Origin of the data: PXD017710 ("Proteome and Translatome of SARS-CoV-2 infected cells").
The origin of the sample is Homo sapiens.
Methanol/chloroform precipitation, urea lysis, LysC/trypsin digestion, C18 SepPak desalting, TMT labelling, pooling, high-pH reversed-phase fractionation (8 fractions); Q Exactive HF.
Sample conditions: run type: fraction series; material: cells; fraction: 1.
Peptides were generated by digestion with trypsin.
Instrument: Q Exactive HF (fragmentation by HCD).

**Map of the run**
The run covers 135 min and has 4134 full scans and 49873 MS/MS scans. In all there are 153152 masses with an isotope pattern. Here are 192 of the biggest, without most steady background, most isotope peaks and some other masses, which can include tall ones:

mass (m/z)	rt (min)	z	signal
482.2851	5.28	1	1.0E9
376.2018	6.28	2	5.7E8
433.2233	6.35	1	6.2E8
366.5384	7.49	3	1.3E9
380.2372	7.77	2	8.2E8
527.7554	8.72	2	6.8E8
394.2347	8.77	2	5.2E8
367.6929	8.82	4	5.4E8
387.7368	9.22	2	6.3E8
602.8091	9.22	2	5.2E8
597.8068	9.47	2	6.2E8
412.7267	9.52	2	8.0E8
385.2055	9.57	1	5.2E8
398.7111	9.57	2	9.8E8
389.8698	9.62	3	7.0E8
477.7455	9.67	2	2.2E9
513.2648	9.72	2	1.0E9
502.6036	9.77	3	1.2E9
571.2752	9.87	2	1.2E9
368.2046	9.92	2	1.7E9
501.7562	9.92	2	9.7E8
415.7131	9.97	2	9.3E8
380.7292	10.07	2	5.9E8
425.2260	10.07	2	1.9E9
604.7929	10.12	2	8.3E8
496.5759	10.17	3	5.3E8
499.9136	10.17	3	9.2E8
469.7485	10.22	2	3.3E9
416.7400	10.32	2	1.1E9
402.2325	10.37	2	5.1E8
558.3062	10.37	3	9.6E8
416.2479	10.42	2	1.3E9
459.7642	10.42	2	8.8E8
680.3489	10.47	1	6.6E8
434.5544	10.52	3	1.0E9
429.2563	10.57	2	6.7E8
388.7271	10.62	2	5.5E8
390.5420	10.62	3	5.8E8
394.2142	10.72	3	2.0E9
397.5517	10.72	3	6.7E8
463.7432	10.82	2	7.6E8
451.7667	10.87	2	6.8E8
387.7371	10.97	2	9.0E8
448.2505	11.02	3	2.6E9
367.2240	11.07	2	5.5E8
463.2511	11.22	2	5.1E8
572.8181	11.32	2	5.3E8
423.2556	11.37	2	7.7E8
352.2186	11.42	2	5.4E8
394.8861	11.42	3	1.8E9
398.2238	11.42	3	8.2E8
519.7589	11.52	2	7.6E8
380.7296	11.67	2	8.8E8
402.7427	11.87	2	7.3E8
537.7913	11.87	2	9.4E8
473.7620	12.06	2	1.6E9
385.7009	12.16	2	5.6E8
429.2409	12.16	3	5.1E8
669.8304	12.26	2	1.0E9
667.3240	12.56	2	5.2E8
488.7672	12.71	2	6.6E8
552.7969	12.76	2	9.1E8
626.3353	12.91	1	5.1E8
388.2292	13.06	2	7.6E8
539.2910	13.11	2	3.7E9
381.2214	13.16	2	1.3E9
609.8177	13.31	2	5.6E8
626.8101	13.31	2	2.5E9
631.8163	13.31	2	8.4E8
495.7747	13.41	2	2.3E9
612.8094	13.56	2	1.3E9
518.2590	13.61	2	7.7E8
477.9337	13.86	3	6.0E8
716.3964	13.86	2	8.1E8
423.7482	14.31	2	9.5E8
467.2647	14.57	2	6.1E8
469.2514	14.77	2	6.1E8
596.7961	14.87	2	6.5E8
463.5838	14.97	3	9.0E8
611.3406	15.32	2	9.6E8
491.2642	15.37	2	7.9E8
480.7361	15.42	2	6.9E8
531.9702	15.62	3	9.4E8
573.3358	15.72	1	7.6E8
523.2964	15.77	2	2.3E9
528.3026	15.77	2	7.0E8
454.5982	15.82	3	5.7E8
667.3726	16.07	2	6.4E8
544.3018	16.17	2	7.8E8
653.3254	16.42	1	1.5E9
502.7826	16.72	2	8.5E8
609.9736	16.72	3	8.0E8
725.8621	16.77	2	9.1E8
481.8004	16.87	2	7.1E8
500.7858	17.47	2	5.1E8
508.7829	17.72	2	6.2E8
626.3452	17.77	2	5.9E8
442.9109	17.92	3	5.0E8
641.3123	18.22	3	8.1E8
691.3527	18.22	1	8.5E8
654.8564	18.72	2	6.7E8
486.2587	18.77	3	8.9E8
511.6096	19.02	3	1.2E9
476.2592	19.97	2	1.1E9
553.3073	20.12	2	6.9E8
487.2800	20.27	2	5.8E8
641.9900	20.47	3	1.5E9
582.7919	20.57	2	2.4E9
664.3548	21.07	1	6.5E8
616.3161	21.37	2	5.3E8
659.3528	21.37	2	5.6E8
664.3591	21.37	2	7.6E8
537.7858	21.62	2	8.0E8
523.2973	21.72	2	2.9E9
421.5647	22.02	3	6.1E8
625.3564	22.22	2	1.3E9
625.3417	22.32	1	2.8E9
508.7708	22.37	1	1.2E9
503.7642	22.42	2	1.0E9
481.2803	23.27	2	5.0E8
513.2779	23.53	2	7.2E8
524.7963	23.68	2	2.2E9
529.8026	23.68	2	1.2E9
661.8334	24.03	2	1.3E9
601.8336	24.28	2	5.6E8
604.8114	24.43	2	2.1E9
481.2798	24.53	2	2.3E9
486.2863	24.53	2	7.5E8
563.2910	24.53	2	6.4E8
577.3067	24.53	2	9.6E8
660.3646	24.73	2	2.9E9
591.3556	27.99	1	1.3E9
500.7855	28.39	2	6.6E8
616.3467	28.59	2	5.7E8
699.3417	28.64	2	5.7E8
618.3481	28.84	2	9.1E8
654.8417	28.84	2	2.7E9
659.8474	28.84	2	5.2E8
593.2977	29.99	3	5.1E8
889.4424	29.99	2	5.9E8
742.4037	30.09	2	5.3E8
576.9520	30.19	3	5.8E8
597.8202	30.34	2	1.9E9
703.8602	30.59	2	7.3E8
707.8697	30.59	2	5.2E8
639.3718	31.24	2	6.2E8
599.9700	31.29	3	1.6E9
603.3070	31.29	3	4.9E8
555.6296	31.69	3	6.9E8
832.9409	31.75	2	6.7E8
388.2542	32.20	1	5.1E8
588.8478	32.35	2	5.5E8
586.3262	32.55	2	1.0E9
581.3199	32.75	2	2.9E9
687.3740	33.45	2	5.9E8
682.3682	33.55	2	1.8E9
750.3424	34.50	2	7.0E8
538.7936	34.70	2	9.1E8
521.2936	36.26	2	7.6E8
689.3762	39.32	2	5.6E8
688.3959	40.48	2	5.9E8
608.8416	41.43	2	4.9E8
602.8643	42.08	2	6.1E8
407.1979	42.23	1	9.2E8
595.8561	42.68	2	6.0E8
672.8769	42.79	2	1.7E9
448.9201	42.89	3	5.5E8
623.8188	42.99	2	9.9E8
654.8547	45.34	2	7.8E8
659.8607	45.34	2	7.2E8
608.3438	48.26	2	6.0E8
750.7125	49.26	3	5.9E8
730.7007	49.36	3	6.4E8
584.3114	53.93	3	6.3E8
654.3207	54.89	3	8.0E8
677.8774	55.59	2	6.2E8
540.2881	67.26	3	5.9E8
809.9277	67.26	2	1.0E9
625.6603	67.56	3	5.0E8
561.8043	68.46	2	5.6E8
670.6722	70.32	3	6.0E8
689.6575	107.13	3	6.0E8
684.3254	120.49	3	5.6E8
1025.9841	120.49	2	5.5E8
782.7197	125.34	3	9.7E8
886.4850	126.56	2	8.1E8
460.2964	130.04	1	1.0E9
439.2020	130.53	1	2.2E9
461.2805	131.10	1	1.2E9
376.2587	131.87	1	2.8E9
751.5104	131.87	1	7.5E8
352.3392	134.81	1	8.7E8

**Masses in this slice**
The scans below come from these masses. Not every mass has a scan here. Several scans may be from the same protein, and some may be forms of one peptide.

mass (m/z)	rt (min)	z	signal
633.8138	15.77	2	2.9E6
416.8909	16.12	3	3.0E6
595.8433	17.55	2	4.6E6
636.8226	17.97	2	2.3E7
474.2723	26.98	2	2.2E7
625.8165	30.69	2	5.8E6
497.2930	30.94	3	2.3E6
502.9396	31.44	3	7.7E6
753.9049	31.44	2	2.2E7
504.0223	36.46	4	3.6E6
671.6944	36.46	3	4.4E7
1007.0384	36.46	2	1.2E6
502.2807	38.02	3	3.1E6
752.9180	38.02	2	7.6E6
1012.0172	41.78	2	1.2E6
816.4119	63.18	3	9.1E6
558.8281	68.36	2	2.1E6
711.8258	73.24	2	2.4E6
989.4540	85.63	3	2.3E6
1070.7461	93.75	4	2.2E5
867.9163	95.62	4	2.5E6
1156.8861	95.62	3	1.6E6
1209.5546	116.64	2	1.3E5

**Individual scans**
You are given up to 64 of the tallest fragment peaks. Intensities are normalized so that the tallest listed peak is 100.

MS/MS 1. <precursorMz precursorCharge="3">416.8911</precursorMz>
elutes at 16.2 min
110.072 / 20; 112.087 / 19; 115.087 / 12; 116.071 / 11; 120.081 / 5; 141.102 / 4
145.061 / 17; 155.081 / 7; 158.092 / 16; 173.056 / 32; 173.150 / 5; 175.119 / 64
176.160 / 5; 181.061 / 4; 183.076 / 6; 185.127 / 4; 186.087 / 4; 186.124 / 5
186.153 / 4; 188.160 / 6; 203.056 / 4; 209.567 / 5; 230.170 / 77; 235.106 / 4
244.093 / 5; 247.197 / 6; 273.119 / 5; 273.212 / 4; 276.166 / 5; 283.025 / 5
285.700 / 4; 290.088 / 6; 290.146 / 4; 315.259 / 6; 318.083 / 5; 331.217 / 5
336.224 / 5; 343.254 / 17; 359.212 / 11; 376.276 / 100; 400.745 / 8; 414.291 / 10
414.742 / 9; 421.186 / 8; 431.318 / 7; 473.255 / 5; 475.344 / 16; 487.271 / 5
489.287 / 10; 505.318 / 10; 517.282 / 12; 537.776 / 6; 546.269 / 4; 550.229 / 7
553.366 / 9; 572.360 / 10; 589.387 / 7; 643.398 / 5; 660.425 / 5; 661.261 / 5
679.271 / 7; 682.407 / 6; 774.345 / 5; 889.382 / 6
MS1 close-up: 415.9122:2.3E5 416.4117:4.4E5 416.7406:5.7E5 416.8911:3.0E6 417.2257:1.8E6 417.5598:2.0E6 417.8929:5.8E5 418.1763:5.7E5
Putative IDs:
1. [TMT6plex]-LAREEMDR (confidence 99%)
Peak identities: 112.087 = imm. R-NH3, 158.092 = y_1-NH3, 175.119 = y_1, 230.170 = intact tag, 273.119 = y_2-NH3, 285.700 = b_3(2+), 290.146 = y_2, 315.259 = a_1, 343.254 = b_1, 414.291 = b_2, 414.742 = b_5(2+), 421.186 = y_3, 537.776 = b_7(2+), 550.229 = y_4, 553.366 = b_3-NH3, 661.261 = y_5-H2O, 679.271 = y_5, 682.407 = b_4-NH3, 889.382 = y_7-NH3

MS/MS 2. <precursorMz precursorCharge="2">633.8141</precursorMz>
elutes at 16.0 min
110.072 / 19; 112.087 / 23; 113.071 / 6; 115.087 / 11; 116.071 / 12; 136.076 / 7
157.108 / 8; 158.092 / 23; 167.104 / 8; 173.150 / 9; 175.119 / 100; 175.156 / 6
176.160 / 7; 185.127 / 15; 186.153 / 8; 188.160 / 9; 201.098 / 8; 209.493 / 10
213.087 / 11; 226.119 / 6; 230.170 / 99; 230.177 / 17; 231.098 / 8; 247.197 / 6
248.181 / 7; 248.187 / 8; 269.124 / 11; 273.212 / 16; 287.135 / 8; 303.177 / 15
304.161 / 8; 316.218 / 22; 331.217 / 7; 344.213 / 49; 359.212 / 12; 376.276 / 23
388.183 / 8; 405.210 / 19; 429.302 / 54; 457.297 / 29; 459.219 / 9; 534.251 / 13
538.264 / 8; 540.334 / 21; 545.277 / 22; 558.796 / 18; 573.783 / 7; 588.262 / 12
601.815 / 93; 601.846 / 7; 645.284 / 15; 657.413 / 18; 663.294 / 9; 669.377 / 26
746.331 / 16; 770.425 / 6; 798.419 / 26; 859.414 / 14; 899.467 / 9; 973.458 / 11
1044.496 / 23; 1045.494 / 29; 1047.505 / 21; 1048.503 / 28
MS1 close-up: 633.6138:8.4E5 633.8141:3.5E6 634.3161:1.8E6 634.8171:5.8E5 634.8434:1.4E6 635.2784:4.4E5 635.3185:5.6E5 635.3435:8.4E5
Putative IDs:
1. [TMT6plex]-NIM[Oxidation]EETER (confidence 99%)
Peak identities: 112.087 = imm. R-NH3, 157.108 = y_1-H2O, 158.092 = y_1-NH3, 175.119 = y_1, 230.170 = intact tag, 287.135 = y_2-NH3, 304.161 = y_2, 316.218 = a_1, 344.213 = b_1, 388.183 = y_3-NH3, 405.210 = y_3, 429.302 = a_2, 457.297 = b_2, 534.251 = y_4, 540.334 = b_3-CH4SO, 601.815 = p-CH4SO(2+), 645.284 = y_5-H2O, 663.294 = y_5, 669.377 = b_4-CH4SO, 746.331 = y_6-CH4SO, 798.419 = b_5-CH4SO, 859.414 = y_7-CH4SO, 899.467 = b_6-CH4SO

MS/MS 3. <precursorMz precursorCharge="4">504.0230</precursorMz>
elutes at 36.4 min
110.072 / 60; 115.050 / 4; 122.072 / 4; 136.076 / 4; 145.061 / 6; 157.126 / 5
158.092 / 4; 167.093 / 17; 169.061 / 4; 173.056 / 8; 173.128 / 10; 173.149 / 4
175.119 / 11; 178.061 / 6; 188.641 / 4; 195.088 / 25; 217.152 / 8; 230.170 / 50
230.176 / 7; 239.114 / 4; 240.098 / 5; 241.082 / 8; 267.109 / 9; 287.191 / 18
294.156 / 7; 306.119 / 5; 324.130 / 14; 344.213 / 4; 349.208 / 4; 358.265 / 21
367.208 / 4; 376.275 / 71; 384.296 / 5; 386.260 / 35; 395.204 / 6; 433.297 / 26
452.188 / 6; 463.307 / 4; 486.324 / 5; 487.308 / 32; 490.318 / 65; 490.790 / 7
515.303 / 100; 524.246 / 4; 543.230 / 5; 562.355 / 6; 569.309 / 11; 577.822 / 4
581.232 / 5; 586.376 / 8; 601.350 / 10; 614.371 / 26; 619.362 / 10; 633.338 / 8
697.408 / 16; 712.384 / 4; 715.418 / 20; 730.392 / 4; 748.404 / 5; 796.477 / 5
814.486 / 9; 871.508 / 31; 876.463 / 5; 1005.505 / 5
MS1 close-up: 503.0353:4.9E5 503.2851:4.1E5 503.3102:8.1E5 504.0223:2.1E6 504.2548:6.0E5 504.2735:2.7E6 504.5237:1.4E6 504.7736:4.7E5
Putative IDs:
1. [TMT6plex]-GVEVTVGHEQEEGGK[TMT6plex] (confidence 99%)
Peak identities: 110.072 = imm. H, 115.050 = GG internal, 167.093 = GH-CO internal, 188.641 = y_1(2+), 195.088 = GH internal, 217.152 = y_2(2+), 230.170 = intact tag, 239.114 = HE-CO internal, 267.109 = HE internal, 287.191 = b_1, 294.156 = VGH internal, 306.119 = GHE-H2O internal, 324.130 = GHE internal, 358.265 = a_2, 376.275 = y_1, 386.260 = b_2, 395.204 = TVGH internal, 433.297 = y_2, 452.188 = GHEQ internal, 487.308 = a_3, 490.318 = y_3, 515.303 = b_3, 569.309 = b_9(2+), 586.376 = a_4, 601.350 = y_4-H2O, 614.371 = b_4, 619.362 = y_4, 633.338 = b_10(2+), 697.408 = b_5-H2O, 715.418 = b_5, 730.392 = y_5-H2O, 748.404 = y_5, 796.477 = b_6-H2O, 814.486 = b_6, 871.508 = b_7, 876.463 = y_6, 1005.505 = y_7

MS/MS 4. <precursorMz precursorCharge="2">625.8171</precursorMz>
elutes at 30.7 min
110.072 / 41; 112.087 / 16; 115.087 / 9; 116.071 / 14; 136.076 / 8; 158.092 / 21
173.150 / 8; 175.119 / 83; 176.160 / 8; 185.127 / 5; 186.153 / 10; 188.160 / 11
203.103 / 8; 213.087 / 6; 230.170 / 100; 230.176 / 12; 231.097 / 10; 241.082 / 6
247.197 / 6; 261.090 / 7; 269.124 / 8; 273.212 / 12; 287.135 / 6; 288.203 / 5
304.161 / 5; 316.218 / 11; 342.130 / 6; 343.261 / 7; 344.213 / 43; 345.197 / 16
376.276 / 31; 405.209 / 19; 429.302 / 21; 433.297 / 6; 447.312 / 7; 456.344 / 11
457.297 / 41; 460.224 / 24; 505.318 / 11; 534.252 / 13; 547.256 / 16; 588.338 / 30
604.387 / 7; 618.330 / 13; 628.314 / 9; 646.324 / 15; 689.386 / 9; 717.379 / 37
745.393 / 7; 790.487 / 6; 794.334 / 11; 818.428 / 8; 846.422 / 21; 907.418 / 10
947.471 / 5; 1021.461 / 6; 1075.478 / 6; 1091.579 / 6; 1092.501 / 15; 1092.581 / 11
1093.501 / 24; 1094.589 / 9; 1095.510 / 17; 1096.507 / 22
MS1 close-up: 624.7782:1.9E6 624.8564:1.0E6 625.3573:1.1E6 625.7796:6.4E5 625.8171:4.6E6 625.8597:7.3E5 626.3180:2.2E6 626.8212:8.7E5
Relative to scan 2, the neutral mass is about 15.99 Da lighter. Shared peaks include that scan's b_1, b_2, y_1, y_2, y_3 and y_4.
Putative IDs:
1. [TMT6plex]-NIMEETER (confidence 99%)
Peak identities: 112.087 = imm. R-NH3, 158.092 = y_1-NH3, 175.119 = y_1, 230.170 = intact tag, 287.135 = y_2-NH3, 304.161 = y_2, 316.218 = a_1, 344.213 = b_1, 405.209 = y_3, 429.302 = a_2, 457.297 = b_2, 534.252 = y_4, 588.338 = b_3, 689.386 = a_4, 717.379 = b_4, 794.334 = y_6, 818.428 = a_5, 846.422 = b_5, 907.418 = y_7, 947.471 = b_6
Probably co-isolated: [TMT6plex]-DDSVVEK[TMT6plex] (2+), giving 376.276 = y_1, 460.224 = b_2, 505.318 = y_2, 547.256 = b_3, 604.387 = y_3, 646.324 = b_4, 745.393 = b_5, 790.487 = y_5

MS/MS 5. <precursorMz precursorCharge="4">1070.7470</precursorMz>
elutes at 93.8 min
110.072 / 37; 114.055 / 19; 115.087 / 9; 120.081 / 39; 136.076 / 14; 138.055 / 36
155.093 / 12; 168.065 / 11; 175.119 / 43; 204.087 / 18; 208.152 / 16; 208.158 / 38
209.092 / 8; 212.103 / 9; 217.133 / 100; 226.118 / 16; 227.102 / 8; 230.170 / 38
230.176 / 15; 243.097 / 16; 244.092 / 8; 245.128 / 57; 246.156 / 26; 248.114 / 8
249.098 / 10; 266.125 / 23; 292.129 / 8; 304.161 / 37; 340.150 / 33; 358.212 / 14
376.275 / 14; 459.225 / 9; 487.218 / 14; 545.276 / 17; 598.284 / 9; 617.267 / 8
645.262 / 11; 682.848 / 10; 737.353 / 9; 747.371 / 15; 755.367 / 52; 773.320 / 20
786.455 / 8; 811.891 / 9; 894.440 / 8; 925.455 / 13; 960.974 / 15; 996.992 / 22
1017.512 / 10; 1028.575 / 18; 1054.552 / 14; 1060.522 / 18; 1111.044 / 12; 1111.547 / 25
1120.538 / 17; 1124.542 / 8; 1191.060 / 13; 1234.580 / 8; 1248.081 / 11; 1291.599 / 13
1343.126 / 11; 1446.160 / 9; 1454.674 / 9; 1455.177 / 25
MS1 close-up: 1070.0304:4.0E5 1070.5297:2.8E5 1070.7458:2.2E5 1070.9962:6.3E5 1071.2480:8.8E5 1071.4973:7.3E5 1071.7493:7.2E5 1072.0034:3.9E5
Putative IDs:
1. [Acetyl]-AEPFLSEYQHQPQTSNC[Carbamidomethyl]TGAAAVQEELNPERPPGAEER (confidence 90%)
Peak identities: 110.072 = imm. H, 114.055 = b_1, 120.081 = imm. F, 136.076 = imm. Y, 175.119 = y_1, 209.092 = EP-H2O internal, 212.103 = NP internal, 217.133 = PF-CO internal, 226.118 = QP internal, 227.102 = EP internal, 243.097 = b_2, 245.128 = PF internal, 266.125 = QH internal, 292.129 = YQ internal, 304.161 = y_2, 340.150 = b_3, 358.212 = PFL internal, 459.225 = a_4, 487.218 = b_4, 682.848 = y_12(2+), 737.353 = y_7-H2O, 747.371 = y_13(2+), 755.367 = y_7, 811.891 = y_14(2+), 894.440 = y_8-NH3, 925.455 = y_16(2+), 960.974 = y_17(2+), 1060.522 = y_20(2+), 1111.044 = y_21(2+), 1111.547 = y_21(2+) isotope, 1120.538 = y_10-NH3, 1191.060 = y_22(2+), 1234.580 = y_11-NH3, 1248.081 = y_23(2+), 1291.599 = y_24(2+), 1446.160 = y_27-NH3(2+), 1454.674 = y_27(2+), 1455.177 = y_27(2+) isotope

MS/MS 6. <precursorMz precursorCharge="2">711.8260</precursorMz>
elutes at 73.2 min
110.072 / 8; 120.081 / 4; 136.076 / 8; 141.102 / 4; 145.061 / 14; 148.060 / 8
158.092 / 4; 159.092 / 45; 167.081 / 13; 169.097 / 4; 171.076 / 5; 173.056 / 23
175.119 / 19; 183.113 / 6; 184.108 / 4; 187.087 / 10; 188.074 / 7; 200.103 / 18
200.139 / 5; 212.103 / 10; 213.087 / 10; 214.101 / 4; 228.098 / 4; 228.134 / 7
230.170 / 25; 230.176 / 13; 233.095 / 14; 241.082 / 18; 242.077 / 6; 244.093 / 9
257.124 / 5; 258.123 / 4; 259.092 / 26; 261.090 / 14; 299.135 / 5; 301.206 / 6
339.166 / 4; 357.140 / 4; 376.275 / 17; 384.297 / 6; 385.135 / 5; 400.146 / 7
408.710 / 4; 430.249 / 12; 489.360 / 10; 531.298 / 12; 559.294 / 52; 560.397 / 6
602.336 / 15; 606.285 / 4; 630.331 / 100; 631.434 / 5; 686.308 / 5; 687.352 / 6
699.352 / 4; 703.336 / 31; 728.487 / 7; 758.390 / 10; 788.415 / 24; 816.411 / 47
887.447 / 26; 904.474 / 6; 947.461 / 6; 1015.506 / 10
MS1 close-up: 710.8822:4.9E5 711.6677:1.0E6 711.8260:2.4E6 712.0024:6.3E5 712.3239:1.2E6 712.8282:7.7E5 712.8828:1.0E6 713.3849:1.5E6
Putative IDs:
1. [TMT6plex]-AEEAWAQMEE (confidence 99%)
Peak identities: 148.060 = y_1, 159.092 = imm. W, 200.103 = AQ internal, 230.170 = intact tag, 233.095 = ME-CO internal, 258.123 = AW internal, 259.092 = y_2-H2O, 261.090 = ME internal, 301.206 = b_1, 430.249 = b_2, 531.298 = a_3, 559.294 = b_3, 602.336 = a_4, 630.331 = b_4, 788.415 = a_5, 816.411 = b_5, 887.447 = b_6, 1015.506 = b_7

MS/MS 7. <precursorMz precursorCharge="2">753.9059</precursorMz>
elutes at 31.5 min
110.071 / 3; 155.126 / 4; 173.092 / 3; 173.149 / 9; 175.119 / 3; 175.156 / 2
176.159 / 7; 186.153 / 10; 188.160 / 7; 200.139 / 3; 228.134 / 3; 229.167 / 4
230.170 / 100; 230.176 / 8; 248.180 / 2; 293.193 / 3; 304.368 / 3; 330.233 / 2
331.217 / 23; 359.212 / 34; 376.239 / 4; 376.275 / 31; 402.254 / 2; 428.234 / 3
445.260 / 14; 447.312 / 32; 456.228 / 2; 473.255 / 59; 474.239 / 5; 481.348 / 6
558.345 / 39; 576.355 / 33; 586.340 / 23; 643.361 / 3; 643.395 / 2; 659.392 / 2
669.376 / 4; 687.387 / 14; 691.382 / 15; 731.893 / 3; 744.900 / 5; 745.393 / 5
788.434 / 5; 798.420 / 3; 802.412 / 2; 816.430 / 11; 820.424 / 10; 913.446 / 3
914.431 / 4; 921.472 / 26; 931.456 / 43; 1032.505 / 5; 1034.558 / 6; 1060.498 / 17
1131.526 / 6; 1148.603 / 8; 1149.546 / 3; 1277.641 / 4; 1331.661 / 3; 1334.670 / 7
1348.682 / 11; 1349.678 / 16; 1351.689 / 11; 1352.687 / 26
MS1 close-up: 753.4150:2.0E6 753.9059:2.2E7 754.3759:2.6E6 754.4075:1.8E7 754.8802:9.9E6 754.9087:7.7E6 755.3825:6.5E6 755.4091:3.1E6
Putative IDs:
1. [TMT6plex]-ENITEDEAK[TMT6plex] (confidence 99%)
Peak identities: 200.139 = NI-CO internal, 228.134 = NI internal, 230.170 = intact tag, 331.217 = a_1, 359.212 = b_1, 376.275 = y_1, 445.260 = a_2, 447.312 = y_2, 456.228 = b_2-NH3, 473.255 = b_2, 558.345 = a_3, 576.355 = y_3, 586.340 = b_3, 659.392 = a_4, 669.376 = b_4-H2O, 687.387 = b_4, 691.382 = y_4, 744.900 = p-H2O(2+), 745.393 = p-NH3(2+), 788.434 = a_5, 798.420 = b_5-H2O, 802.412 = y_5-H2O, 816.430 = b_5, 820.424 = y_5, 913.446 = b_6-H2O, 914.431 = b_6-NH3, 921.472 = y_6, 931.456 = b_6, 1032.505 = a_7, 1034.558 = y_7, 1060.498 = b_7, 1131.526 = b_8, 1148.603 = y_8

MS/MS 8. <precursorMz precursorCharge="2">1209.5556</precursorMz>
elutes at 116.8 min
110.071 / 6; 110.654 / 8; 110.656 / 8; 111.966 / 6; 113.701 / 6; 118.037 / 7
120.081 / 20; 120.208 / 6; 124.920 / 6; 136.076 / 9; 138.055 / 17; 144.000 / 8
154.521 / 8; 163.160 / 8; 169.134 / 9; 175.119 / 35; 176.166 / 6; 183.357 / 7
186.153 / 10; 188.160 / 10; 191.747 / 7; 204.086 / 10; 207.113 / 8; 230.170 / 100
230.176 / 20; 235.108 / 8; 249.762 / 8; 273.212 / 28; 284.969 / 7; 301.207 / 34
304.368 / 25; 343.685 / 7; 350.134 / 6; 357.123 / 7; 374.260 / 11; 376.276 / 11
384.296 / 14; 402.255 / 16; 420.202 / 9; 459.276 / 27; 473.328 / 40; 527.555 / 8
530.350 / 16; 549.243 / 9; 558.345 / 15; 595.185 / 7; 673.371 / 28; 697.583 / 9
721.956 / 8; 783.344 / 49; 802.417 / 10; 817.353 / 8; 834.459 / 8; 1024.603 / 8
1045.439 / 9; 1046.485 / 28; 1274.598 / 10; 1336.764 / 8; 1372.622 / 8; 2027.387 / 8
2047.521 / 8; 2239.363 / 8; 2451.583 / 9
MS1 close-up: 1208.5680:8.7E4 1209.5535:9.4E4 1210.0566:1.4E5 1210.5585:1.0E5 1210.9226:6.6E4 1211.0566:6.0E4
Putative IDs:
1. [TMT6plex]-ATGVDEEDVEVFDSFENMR (confidence 99%)
Peak identities: 120.081 = imm. F, 175.119 = y_1, 230.170 = intact tag, 273.212 = a_1, 301.207 = b_1, 350.134 = FDS internal, 374.260 = a_2, 402.255 = b_2, 420.202 = y_3, 459.276 = b_3, 530.350 = a_4, 549.243 = y_4, 558.345 = b_4, 673.371 = b_5, 783.344 = y_6, 802.417 = b_6, 1045.439 = y_8, 1046.485 = b_8, 1274.598 = b_10, 1372.622 = y_11

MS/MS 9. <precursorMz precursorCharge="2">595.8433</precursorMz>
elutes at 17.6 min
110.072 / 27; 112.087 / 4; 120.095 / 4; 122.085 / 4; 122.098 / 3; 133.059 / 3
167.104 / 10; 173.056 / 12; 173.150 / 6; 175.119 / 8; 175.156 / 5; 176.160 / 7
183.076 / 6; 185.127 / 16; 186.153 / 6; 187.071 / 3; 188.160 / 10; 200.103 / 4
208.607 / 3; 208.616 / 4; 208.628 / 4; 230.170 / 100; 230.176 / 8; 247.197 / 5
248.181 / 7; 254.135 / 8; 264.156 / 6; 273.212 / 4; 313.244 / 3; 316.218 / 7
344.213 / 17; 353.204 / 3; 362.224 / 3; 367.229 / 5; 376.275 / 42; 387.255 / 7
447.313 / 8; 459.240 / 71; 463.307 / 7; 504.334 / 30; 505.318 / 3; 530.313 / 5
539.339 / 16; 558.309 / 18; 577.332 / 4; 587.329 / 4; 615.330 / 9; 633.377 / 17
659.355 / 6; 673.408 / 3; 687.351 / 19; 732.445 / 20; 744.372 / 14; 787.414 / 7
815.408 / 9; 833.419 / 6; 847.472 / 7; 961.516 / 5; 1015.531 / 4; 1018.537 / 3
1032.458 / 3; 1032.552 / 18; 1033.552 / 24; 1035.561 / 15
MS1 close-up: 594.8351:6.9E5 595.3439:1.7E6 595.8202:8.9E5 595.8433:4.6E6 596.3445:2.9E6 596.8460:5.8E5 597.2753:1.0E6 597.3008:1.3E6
Putative IDs:
1. [TMT6plex]-NDVEGAK[TMT6plex] (confidence 99%)
Peak identities: 230.170 = intact tag, 316.218 = a_1, 344.213 = b_1, 376.275 = y_1, 447.313 = y_2, 459.240 = b_2, 504.334 = y_3, 530.313 = a_3, 558.309 = b_3, 587.329 = p-NH3(2+), 633.377 = y_4, 659.355 = a_4, 687.351 = b_4, 732.445 = y_5, 744.372 = b_5, 787.414 = a_6, 815.408 = b_6, 847.472 = y_6

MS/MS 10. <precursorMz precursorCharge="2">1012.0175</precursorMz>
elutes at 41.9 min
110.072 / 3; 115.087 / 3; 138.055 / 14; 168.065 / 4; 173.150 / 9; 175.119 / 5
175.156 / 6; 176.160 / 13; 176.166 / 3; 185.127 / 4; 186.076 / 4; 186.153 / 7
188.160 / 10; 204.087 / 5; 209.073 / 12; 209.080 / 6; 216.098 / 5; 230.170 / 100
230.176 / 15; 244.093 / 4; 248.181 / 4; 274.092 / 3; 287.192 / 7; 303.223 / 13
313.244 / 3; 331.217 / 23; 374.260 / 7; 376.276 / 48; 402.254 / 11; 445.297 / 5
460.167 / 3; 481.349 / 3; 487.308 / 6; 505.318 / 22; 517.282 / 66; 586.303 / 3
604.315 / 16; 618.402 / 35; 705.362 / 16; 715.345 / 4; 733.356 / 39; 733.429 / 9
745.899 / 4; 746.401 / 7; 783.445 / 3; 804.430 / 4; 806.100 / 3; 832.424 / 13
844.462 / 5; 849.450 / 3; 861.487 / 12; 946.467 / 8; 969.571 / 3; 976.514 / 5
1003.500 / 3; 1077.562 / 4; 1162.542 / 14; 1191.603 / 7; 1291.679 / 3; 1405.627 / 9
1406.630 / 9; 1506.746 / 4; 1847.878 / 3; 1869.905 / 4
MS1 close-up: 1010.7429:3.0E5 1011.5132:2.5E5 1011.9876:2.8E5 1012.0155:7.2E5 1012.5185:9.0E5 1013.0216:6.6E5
Putative IDs:
1. [TMT6plex]-TADSEVNTDQDIEK[TMT6plex] (confidence 99%)
Peak identities: 216.098 = NT internal, 230.170 = intact tag, 244.093 = DQ internal, 303.223 = a_1, 331.217 = b_1, 374.260 = a_2, 376.276 = y_1, 402.254 = b_2, 460.167 = TDQD internal, 487.308 = y_2-H2O, 505.318 = y_2, 517.282 = b_3, 586.303 = b_4-H2O, 604.315 = b_4, 618.402 = y_3, 705.362 = a_5, 715.345 = b_5-H2O, 733.356 = b_5, 733.429 = y_4, 804.430 = a_6, 832.424 = b_6, 844.462 = y_5-NH3, 861.487 = y_5, 946.467 = b_7, 976.514 = y_6, 1003.500 = p-NH3(2+), 1077.562 = y_7, 1162.542 = b_9, 1191.603 = y_8, 1405.627 = b_11, 1406.630 = b_11 isotope, 1506.746 = y_11

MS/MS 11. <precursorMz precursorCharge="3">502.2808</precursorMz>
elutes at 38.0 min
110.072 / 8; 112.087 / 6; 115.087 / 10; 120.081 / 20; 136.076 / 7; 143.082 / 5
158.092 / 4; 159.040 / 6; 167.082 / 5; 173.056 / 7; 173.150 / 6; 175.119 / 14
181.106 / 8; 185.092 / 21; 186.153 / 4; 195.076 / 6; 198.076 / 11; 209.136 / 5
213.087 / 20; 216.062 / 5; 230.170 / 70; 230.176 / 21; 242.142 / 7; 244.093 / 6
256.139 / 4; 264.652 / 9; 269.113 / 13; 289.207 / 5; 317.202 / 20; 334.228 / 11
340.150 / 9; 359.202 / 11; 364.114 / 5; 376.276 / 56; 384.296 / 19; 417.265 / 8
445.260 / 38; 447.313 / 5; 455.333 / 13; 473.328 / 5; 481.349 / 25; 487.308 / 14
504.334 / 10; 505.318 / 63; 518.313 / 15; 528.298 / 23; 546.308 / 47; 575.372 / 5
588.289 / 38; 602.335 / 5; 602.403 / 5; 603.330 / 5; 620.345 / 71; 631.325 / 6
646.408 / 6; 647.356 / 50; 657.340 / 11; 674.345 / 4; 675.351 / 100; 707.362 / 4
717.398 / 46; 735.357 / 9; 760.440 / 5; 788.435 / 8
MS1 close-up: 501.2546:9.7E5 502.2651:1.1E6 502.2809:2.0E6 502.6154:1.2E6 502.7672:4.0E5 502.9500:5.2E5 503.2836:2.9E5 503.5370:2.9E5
Putative IDs:
1. [TMT6plex]-SQTELPDEK[TMT6plex] (confidence 99%)
Peak identities: 185.092 = PD-CO internal, 213.087 = PD internal, 230.170 = intact tag, 289.207 = a_1, 317.202 = b_1, 359.202 = y_4(2+), 376.276 = y_1, 417.265 = a_2, 445.260 = b_2, 487.308 = y_2-H2O, 505.318 = y_2, 518.313 = a_3, 528.298 = b_3-H2O, 546.308 = b_3, 602.335 = y_3-H2O, 620.345 = y_3, 647.356 = a_4, 657.340 = b_4-H2O, 675.351 = b_4, 717.398 = y_4, 760.440 = a_5, 788.435 = b_5

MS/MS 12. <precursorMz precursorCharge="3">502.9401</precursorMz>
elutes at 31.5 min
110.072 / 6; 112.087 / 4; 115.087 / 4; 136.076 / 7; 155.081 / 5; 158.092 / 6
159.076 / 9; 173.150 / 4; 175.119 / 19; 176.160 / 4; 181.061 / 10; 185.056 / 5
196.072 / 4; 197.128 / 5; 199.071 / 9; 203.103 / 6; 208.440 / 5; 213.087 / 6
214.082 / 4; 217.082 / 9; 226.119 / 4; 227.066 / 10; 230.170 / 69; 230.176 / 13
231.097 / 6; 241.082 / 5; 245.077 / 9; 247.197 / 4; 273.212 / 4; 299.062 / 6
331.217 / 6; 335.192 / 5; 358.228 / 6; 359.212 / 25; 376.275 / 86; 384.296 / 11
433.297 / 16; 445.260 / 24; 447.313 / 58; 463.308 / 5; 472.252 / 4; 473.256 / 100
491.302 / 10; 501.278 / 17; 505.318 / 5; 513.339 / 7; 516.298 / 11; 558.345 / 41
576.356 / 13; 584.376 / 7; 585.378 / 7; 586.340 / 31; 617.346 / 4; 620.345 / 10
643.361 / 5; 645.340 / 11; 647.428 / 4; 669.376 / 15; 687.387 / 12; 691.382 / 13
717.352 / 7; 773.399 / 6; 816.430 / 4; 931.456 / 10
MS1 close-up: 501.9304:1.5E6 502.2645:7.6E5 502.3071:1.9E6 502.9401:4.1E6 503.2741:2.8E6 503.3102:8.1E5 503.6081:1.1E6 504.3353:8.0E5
The same neutral mass as scan 7, in a different charge state and at about the same time. Shared peaks include scan 7's b_3, b_4, b_5, b_6, y_1, y_2, y_3 and y_4.
Putative IDs:
1. [TMT6plex]-ENITEDEAK[TMT6plex] (confidence 99%)
Peak identities: 203.103 = TE-CO internal, 213.087 = TE-H2O internal, 217.082 = ED-CO internal, 227.066 = ED-H2O internal, 230.170 = intact tag, 231.097 = TE internal, 245.077 = ED internal, 331.217 = a_1, 359.212 = b_1, 376.275 = y_1, 445.260 = a_2, 447.313 = y_2, 473.256 = b_2, 558.345 = a_3, 576.356 = y_3, 586.340 = b_3, 669.376 = b_4-H2O, 687.387 = b_4, 691.382 = y_4, 816.430 = b_5, 931.456 = b_6
Probably co-isolated: [TMT6plex]-QSAEQLEDK[TMT6plex] (3+), giving 491.302 = y_2, 516.298 = b_3, 620.345 = y_3, 645.340 = b_4, 773.399 = b_5

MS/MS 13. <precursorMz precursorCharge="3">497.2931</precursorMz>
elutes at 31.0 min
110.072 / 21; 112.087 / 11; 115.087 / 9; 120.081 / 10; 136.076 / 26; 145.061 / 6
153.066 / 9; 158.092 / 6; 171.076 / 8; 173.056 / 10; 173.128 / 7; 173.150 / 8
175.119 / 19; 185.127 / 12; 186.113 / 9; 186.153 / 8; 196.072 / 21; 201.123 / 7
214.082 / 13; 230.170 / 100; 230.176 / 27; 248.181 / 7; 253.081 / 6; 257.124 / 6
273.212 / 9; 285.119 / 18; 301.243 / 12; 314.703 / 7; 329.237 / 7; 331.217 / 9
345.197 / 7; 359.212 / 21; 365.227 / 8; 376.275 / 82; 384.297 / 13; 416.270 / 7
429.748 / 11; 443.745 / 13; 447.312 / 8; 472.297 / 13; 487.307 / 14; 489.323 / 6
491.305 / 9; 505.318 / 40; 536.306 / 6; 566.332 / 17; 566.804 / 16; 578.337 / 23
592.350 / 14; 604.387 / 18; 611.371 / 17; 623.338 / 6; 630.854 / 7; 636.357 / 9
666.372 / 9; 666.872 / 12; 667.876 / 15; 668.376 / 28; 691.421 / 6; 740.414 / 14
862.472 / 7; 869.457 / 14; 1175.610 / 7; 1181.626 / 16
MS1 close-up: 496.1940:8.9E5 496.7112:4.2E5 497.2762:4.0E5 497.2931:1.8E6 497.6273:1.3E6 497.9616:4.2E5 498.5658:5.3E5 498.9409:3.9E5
Putative IDs:
1. [TMT6plex]-ELREEVEK[TMT6plex] (confidence 99%)
Peak identities: 112.087 = imm. R-NH3, 230.170 = intact tag, 314.703 = b_3(2+), 331.217 = a_1, 359.212 = b_1, 376.275 = y_1, 443.745 = b_5(2+), 472.297 = b_2, 487.307 = y_2-H2O, 505.318 = y_2, 566.332 = y_7(2+), 604.387 = y_3, 611.371 = b_3-NH3, 740.414 = b_4-NH3, 862.472 = y_5, 869.457 = b_5-NH3

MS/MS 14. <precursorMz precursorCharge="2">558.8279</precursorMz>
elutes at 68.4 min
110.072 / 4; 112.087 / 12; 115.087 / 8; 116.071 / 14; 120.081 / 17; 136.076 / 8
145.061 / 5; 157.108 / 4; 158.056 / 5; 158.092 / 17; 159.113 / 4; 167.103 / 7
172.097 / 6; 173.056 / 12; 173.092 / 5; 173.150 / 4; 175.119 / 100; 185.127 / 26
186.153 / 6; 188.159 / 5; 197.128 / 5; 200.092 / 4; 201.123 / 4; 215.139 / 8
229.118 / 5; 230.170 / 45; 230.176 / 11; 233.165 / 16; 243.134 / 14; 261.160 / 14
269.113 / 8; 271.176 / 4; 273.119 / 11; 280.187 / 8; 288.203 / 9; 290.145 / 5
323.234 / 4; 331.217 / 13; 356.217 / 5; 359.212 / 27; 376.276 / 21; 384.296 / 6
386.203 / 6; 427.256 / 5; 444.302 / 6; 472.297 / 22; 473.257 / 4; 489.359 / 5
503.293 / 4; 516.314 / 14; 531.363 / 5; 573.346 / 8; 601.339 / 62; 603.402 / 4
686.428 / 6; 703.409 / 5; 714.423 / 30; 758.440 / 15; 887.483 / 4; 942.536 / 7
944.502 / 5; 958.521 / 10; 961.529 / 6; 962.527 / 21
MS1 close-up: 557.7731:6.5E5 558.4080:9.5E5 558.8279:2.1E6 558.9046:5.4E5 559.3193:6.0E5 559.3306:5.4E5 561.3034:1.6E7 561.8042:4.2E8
Putative IDs:
1. [TMT6plex]-ELELLDR (confidence 99%)
Peak identities: 112.087 = imm. R-NH3, 157.108 = y_1-H2O, 158.092 = y_1-NH3, 175.119 = y_1, 201.123 = LD-CO internal, 215.139 = LE-CO internal, 229.118 = LD internal, 230.170 = intact tag, 243.134 = LE internal, 273.119 = y_2-NH3, 290.145 = y_2, 331.217 = a_1, 356.217 = LEL internal, 359.212 = b_1, 386.203 = y_3-NH3, 444.302 = a_2, 472.297 = b_2, 516.314 = y_4, 573.346 = a_3, 601.339 = b_3, 686.428 = a_4, 714.423 = b_4, 758.440 = y_6, 942.536 = b_6

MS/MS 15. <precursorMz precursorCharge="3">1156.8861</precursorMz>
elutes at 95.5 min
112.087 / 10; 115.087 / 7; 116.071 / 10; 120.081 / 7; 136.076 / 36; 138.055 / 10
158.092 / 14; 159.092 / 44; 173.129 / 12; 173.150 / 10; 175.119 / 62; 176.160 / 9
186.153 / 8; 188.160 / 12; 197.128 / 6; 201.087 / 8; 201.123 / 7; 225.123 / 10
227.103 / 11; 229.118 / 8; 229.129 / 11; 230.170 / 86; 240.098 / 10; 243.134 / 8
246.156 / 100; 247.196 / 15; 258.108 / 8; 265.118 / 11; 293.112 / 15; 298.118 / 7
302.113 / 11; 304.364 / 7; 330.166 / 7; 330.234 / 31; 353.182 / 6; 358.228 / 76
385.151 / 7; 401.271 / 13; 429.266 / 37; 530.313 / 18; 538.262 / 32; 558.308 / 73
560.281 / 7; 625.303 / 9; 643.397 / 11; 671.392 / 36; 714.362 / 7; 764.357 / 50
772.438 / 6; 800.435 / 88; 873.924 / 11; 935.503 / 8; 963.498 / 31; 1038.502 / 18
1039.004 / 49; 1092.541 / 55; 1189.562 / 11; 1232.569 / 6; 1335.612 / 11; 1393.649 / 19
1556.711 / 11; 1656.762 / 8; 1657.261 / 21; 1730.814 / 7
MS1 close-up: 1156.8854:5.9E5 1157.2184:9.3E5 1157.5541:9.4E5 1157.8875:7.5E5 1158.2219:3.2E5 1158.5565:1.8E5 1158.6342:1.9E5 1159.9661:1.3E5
Putative IDs:
1. [TMT6plex]-QAELEYEWDTVELQQEEQARPEYEAR (confidence 99%)
Peak identities: 112.087 = imm. R-NH3, 136.076 = imm. Y, 158.092 = y_1-NH3, 159.092 = imm. W, 173.129 = TV-CO internal, 175.119 = y_1, 201.087 = AE internal, 201.123 = TV internal, 225.123 = EL-H2O internal, 227.103 = PE internal, 229.118 = VE internal, 229.129 = y_2-NH3, 230.170 = intact tag, 240.098 = QE-H2O internal, 243.134 = EL internal, 246.156 = y_2, 258.108 = QE internal, 265.118 = EY-CO internal, 293.112 = EY internal, 302.113 = WD internal, 330.166 = TVE internal, 330.234 = a_1, 358.228 = b_1, 401.271 = a_2, 429.266 = b_2, 530.313 = a_3, 538.262 = y_4, 558.308 = b_3, 560.281 = y_9(2+), 643.397 = a_4, 671.392 = b_4, 764.357 = y_6, 772.438 = a_5, 800.435 = b_5, 873.924 = y_14(2+), 935.503 = a_6, 963.498 = b_6, 1038.502 = y_17(2+), 1092.541 = b_7, 1393.649 = b_9

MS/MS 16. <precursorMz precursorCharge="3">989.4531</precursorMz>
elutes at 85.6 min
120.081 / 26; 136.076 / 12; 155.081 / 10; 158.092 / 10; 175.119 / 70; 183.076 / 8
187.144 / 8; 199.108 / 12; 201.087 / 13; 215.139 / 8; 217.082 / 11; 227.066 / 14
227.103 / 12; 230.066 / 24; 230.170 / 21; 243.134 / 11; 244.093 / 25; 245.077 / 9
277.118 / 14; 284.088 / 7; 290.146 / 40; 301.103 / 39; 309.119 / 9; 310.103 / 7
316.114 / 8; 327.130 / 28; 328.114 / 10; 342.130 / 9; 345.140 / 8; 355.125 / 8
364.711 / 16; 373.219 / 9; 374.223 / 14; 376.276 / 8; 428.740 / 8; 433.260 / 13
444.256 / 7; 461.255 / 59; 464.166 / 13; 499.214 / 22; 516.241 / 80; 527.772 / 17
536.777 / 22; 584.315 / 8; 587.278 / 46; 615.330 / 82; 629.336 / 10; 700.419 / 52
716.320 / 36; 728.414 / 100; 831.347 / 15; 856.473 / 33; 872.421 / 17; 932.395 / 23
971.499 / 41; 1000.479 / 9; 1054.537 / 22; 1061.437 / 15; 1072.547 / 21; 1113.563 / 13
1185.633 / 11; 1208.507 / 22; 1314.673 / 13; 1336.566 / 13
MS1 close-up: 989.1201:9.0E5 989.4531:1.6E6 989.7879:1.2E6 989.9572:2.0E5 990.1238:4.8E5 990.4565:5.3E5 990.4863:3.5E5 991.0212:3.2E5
Putative IDs: no confident match

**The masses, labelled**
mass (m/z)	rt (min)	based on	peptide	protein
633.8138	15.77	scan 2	[TMT6plex]-NIM[Oxidation]EETER	RNF214
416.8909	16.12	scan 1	[TMT6plex]-LAREEMDR	COASY
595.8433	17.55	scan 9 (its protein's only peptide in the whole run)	[TMT6plex]-NDVEGAK[TMT6plex]	CC2D1A (rests on one peptide)
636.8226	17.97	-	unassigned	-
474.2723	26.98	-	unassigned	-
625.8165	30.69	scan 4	[TMT6plex]-NIMEETER	RNF214
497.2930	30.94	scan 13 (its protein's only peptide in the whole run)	[TMT6plex]-ELREEVEK[TMT6plex]	KIF13A (rests on one peptide)
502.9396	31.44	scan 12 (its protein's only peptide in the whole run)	[TMT6plex]-ENITEDEAK[TMT6plex]	BROX (rests on one peptide)
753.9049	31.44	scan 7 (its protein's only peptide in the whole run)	[TMT6plex]-ENITEDEAK[TMT6plex]	BROX (rests on one peptide)
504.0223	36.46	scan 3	[TMT6plex]-GVEVTVGHEQEEGGK[TMT6plex]	GATD3
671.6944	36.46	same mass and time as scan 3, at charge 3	[TMT6plex]-GVEVTVGHEQEEGGK[TMT6plex]	GATD3
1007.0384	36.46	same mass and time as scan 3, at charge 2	[TMT6plex]-GVEVTVGHEQEEGGK[TMT6plex]	GATD3
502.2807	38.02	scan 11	[TMT6plex]-SQTELPDEK[TMT6plex]	POP1
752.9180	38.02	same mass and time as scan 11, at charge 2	[TMT6plex]-SQTELPDEK[TMT6plex]	POP1
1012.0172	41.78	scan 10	[TMT6plex]-TADSEVNTDQDIEK[TMT6plex]	RNF214
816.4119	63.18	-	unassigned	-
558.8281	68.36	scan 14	[TMT6plex]-ELELLDR	GSDMD
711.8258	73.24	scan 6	[TMT6plex]-AEEAWAQMEE	EEF2K
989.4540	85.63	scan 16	unassigned	-
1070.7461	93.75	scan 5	[Acetyl]-AEPFLSEYQHQPQTSNC[Carbamidomethyl]TGAAAVQEELNPERPPGAEER	HEXIM1
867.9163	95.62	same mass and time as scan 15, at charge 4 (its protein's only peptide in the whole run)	[TMT6plex]-QAELEYEWDTVELQQEEQARPEYEAR	ANO6 (rests on one peptide)
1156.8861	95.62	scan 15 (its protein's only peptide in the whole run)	[TMT6plex]-QAELEYEWDTVELQQEEQARPEYEAR	ANO6 (rests on one peptide)
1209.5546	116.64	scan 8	[TMT6plex]-ATGVDEEDVEVFDSFENMR	FASTKD5

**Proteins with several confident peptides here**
- Scans 2, 4 and 10: 2 peptides of RING finger protein 214 (RNF214, Q8ND24). These scans cover residues 211-224 and 340-347 of its 703 residues.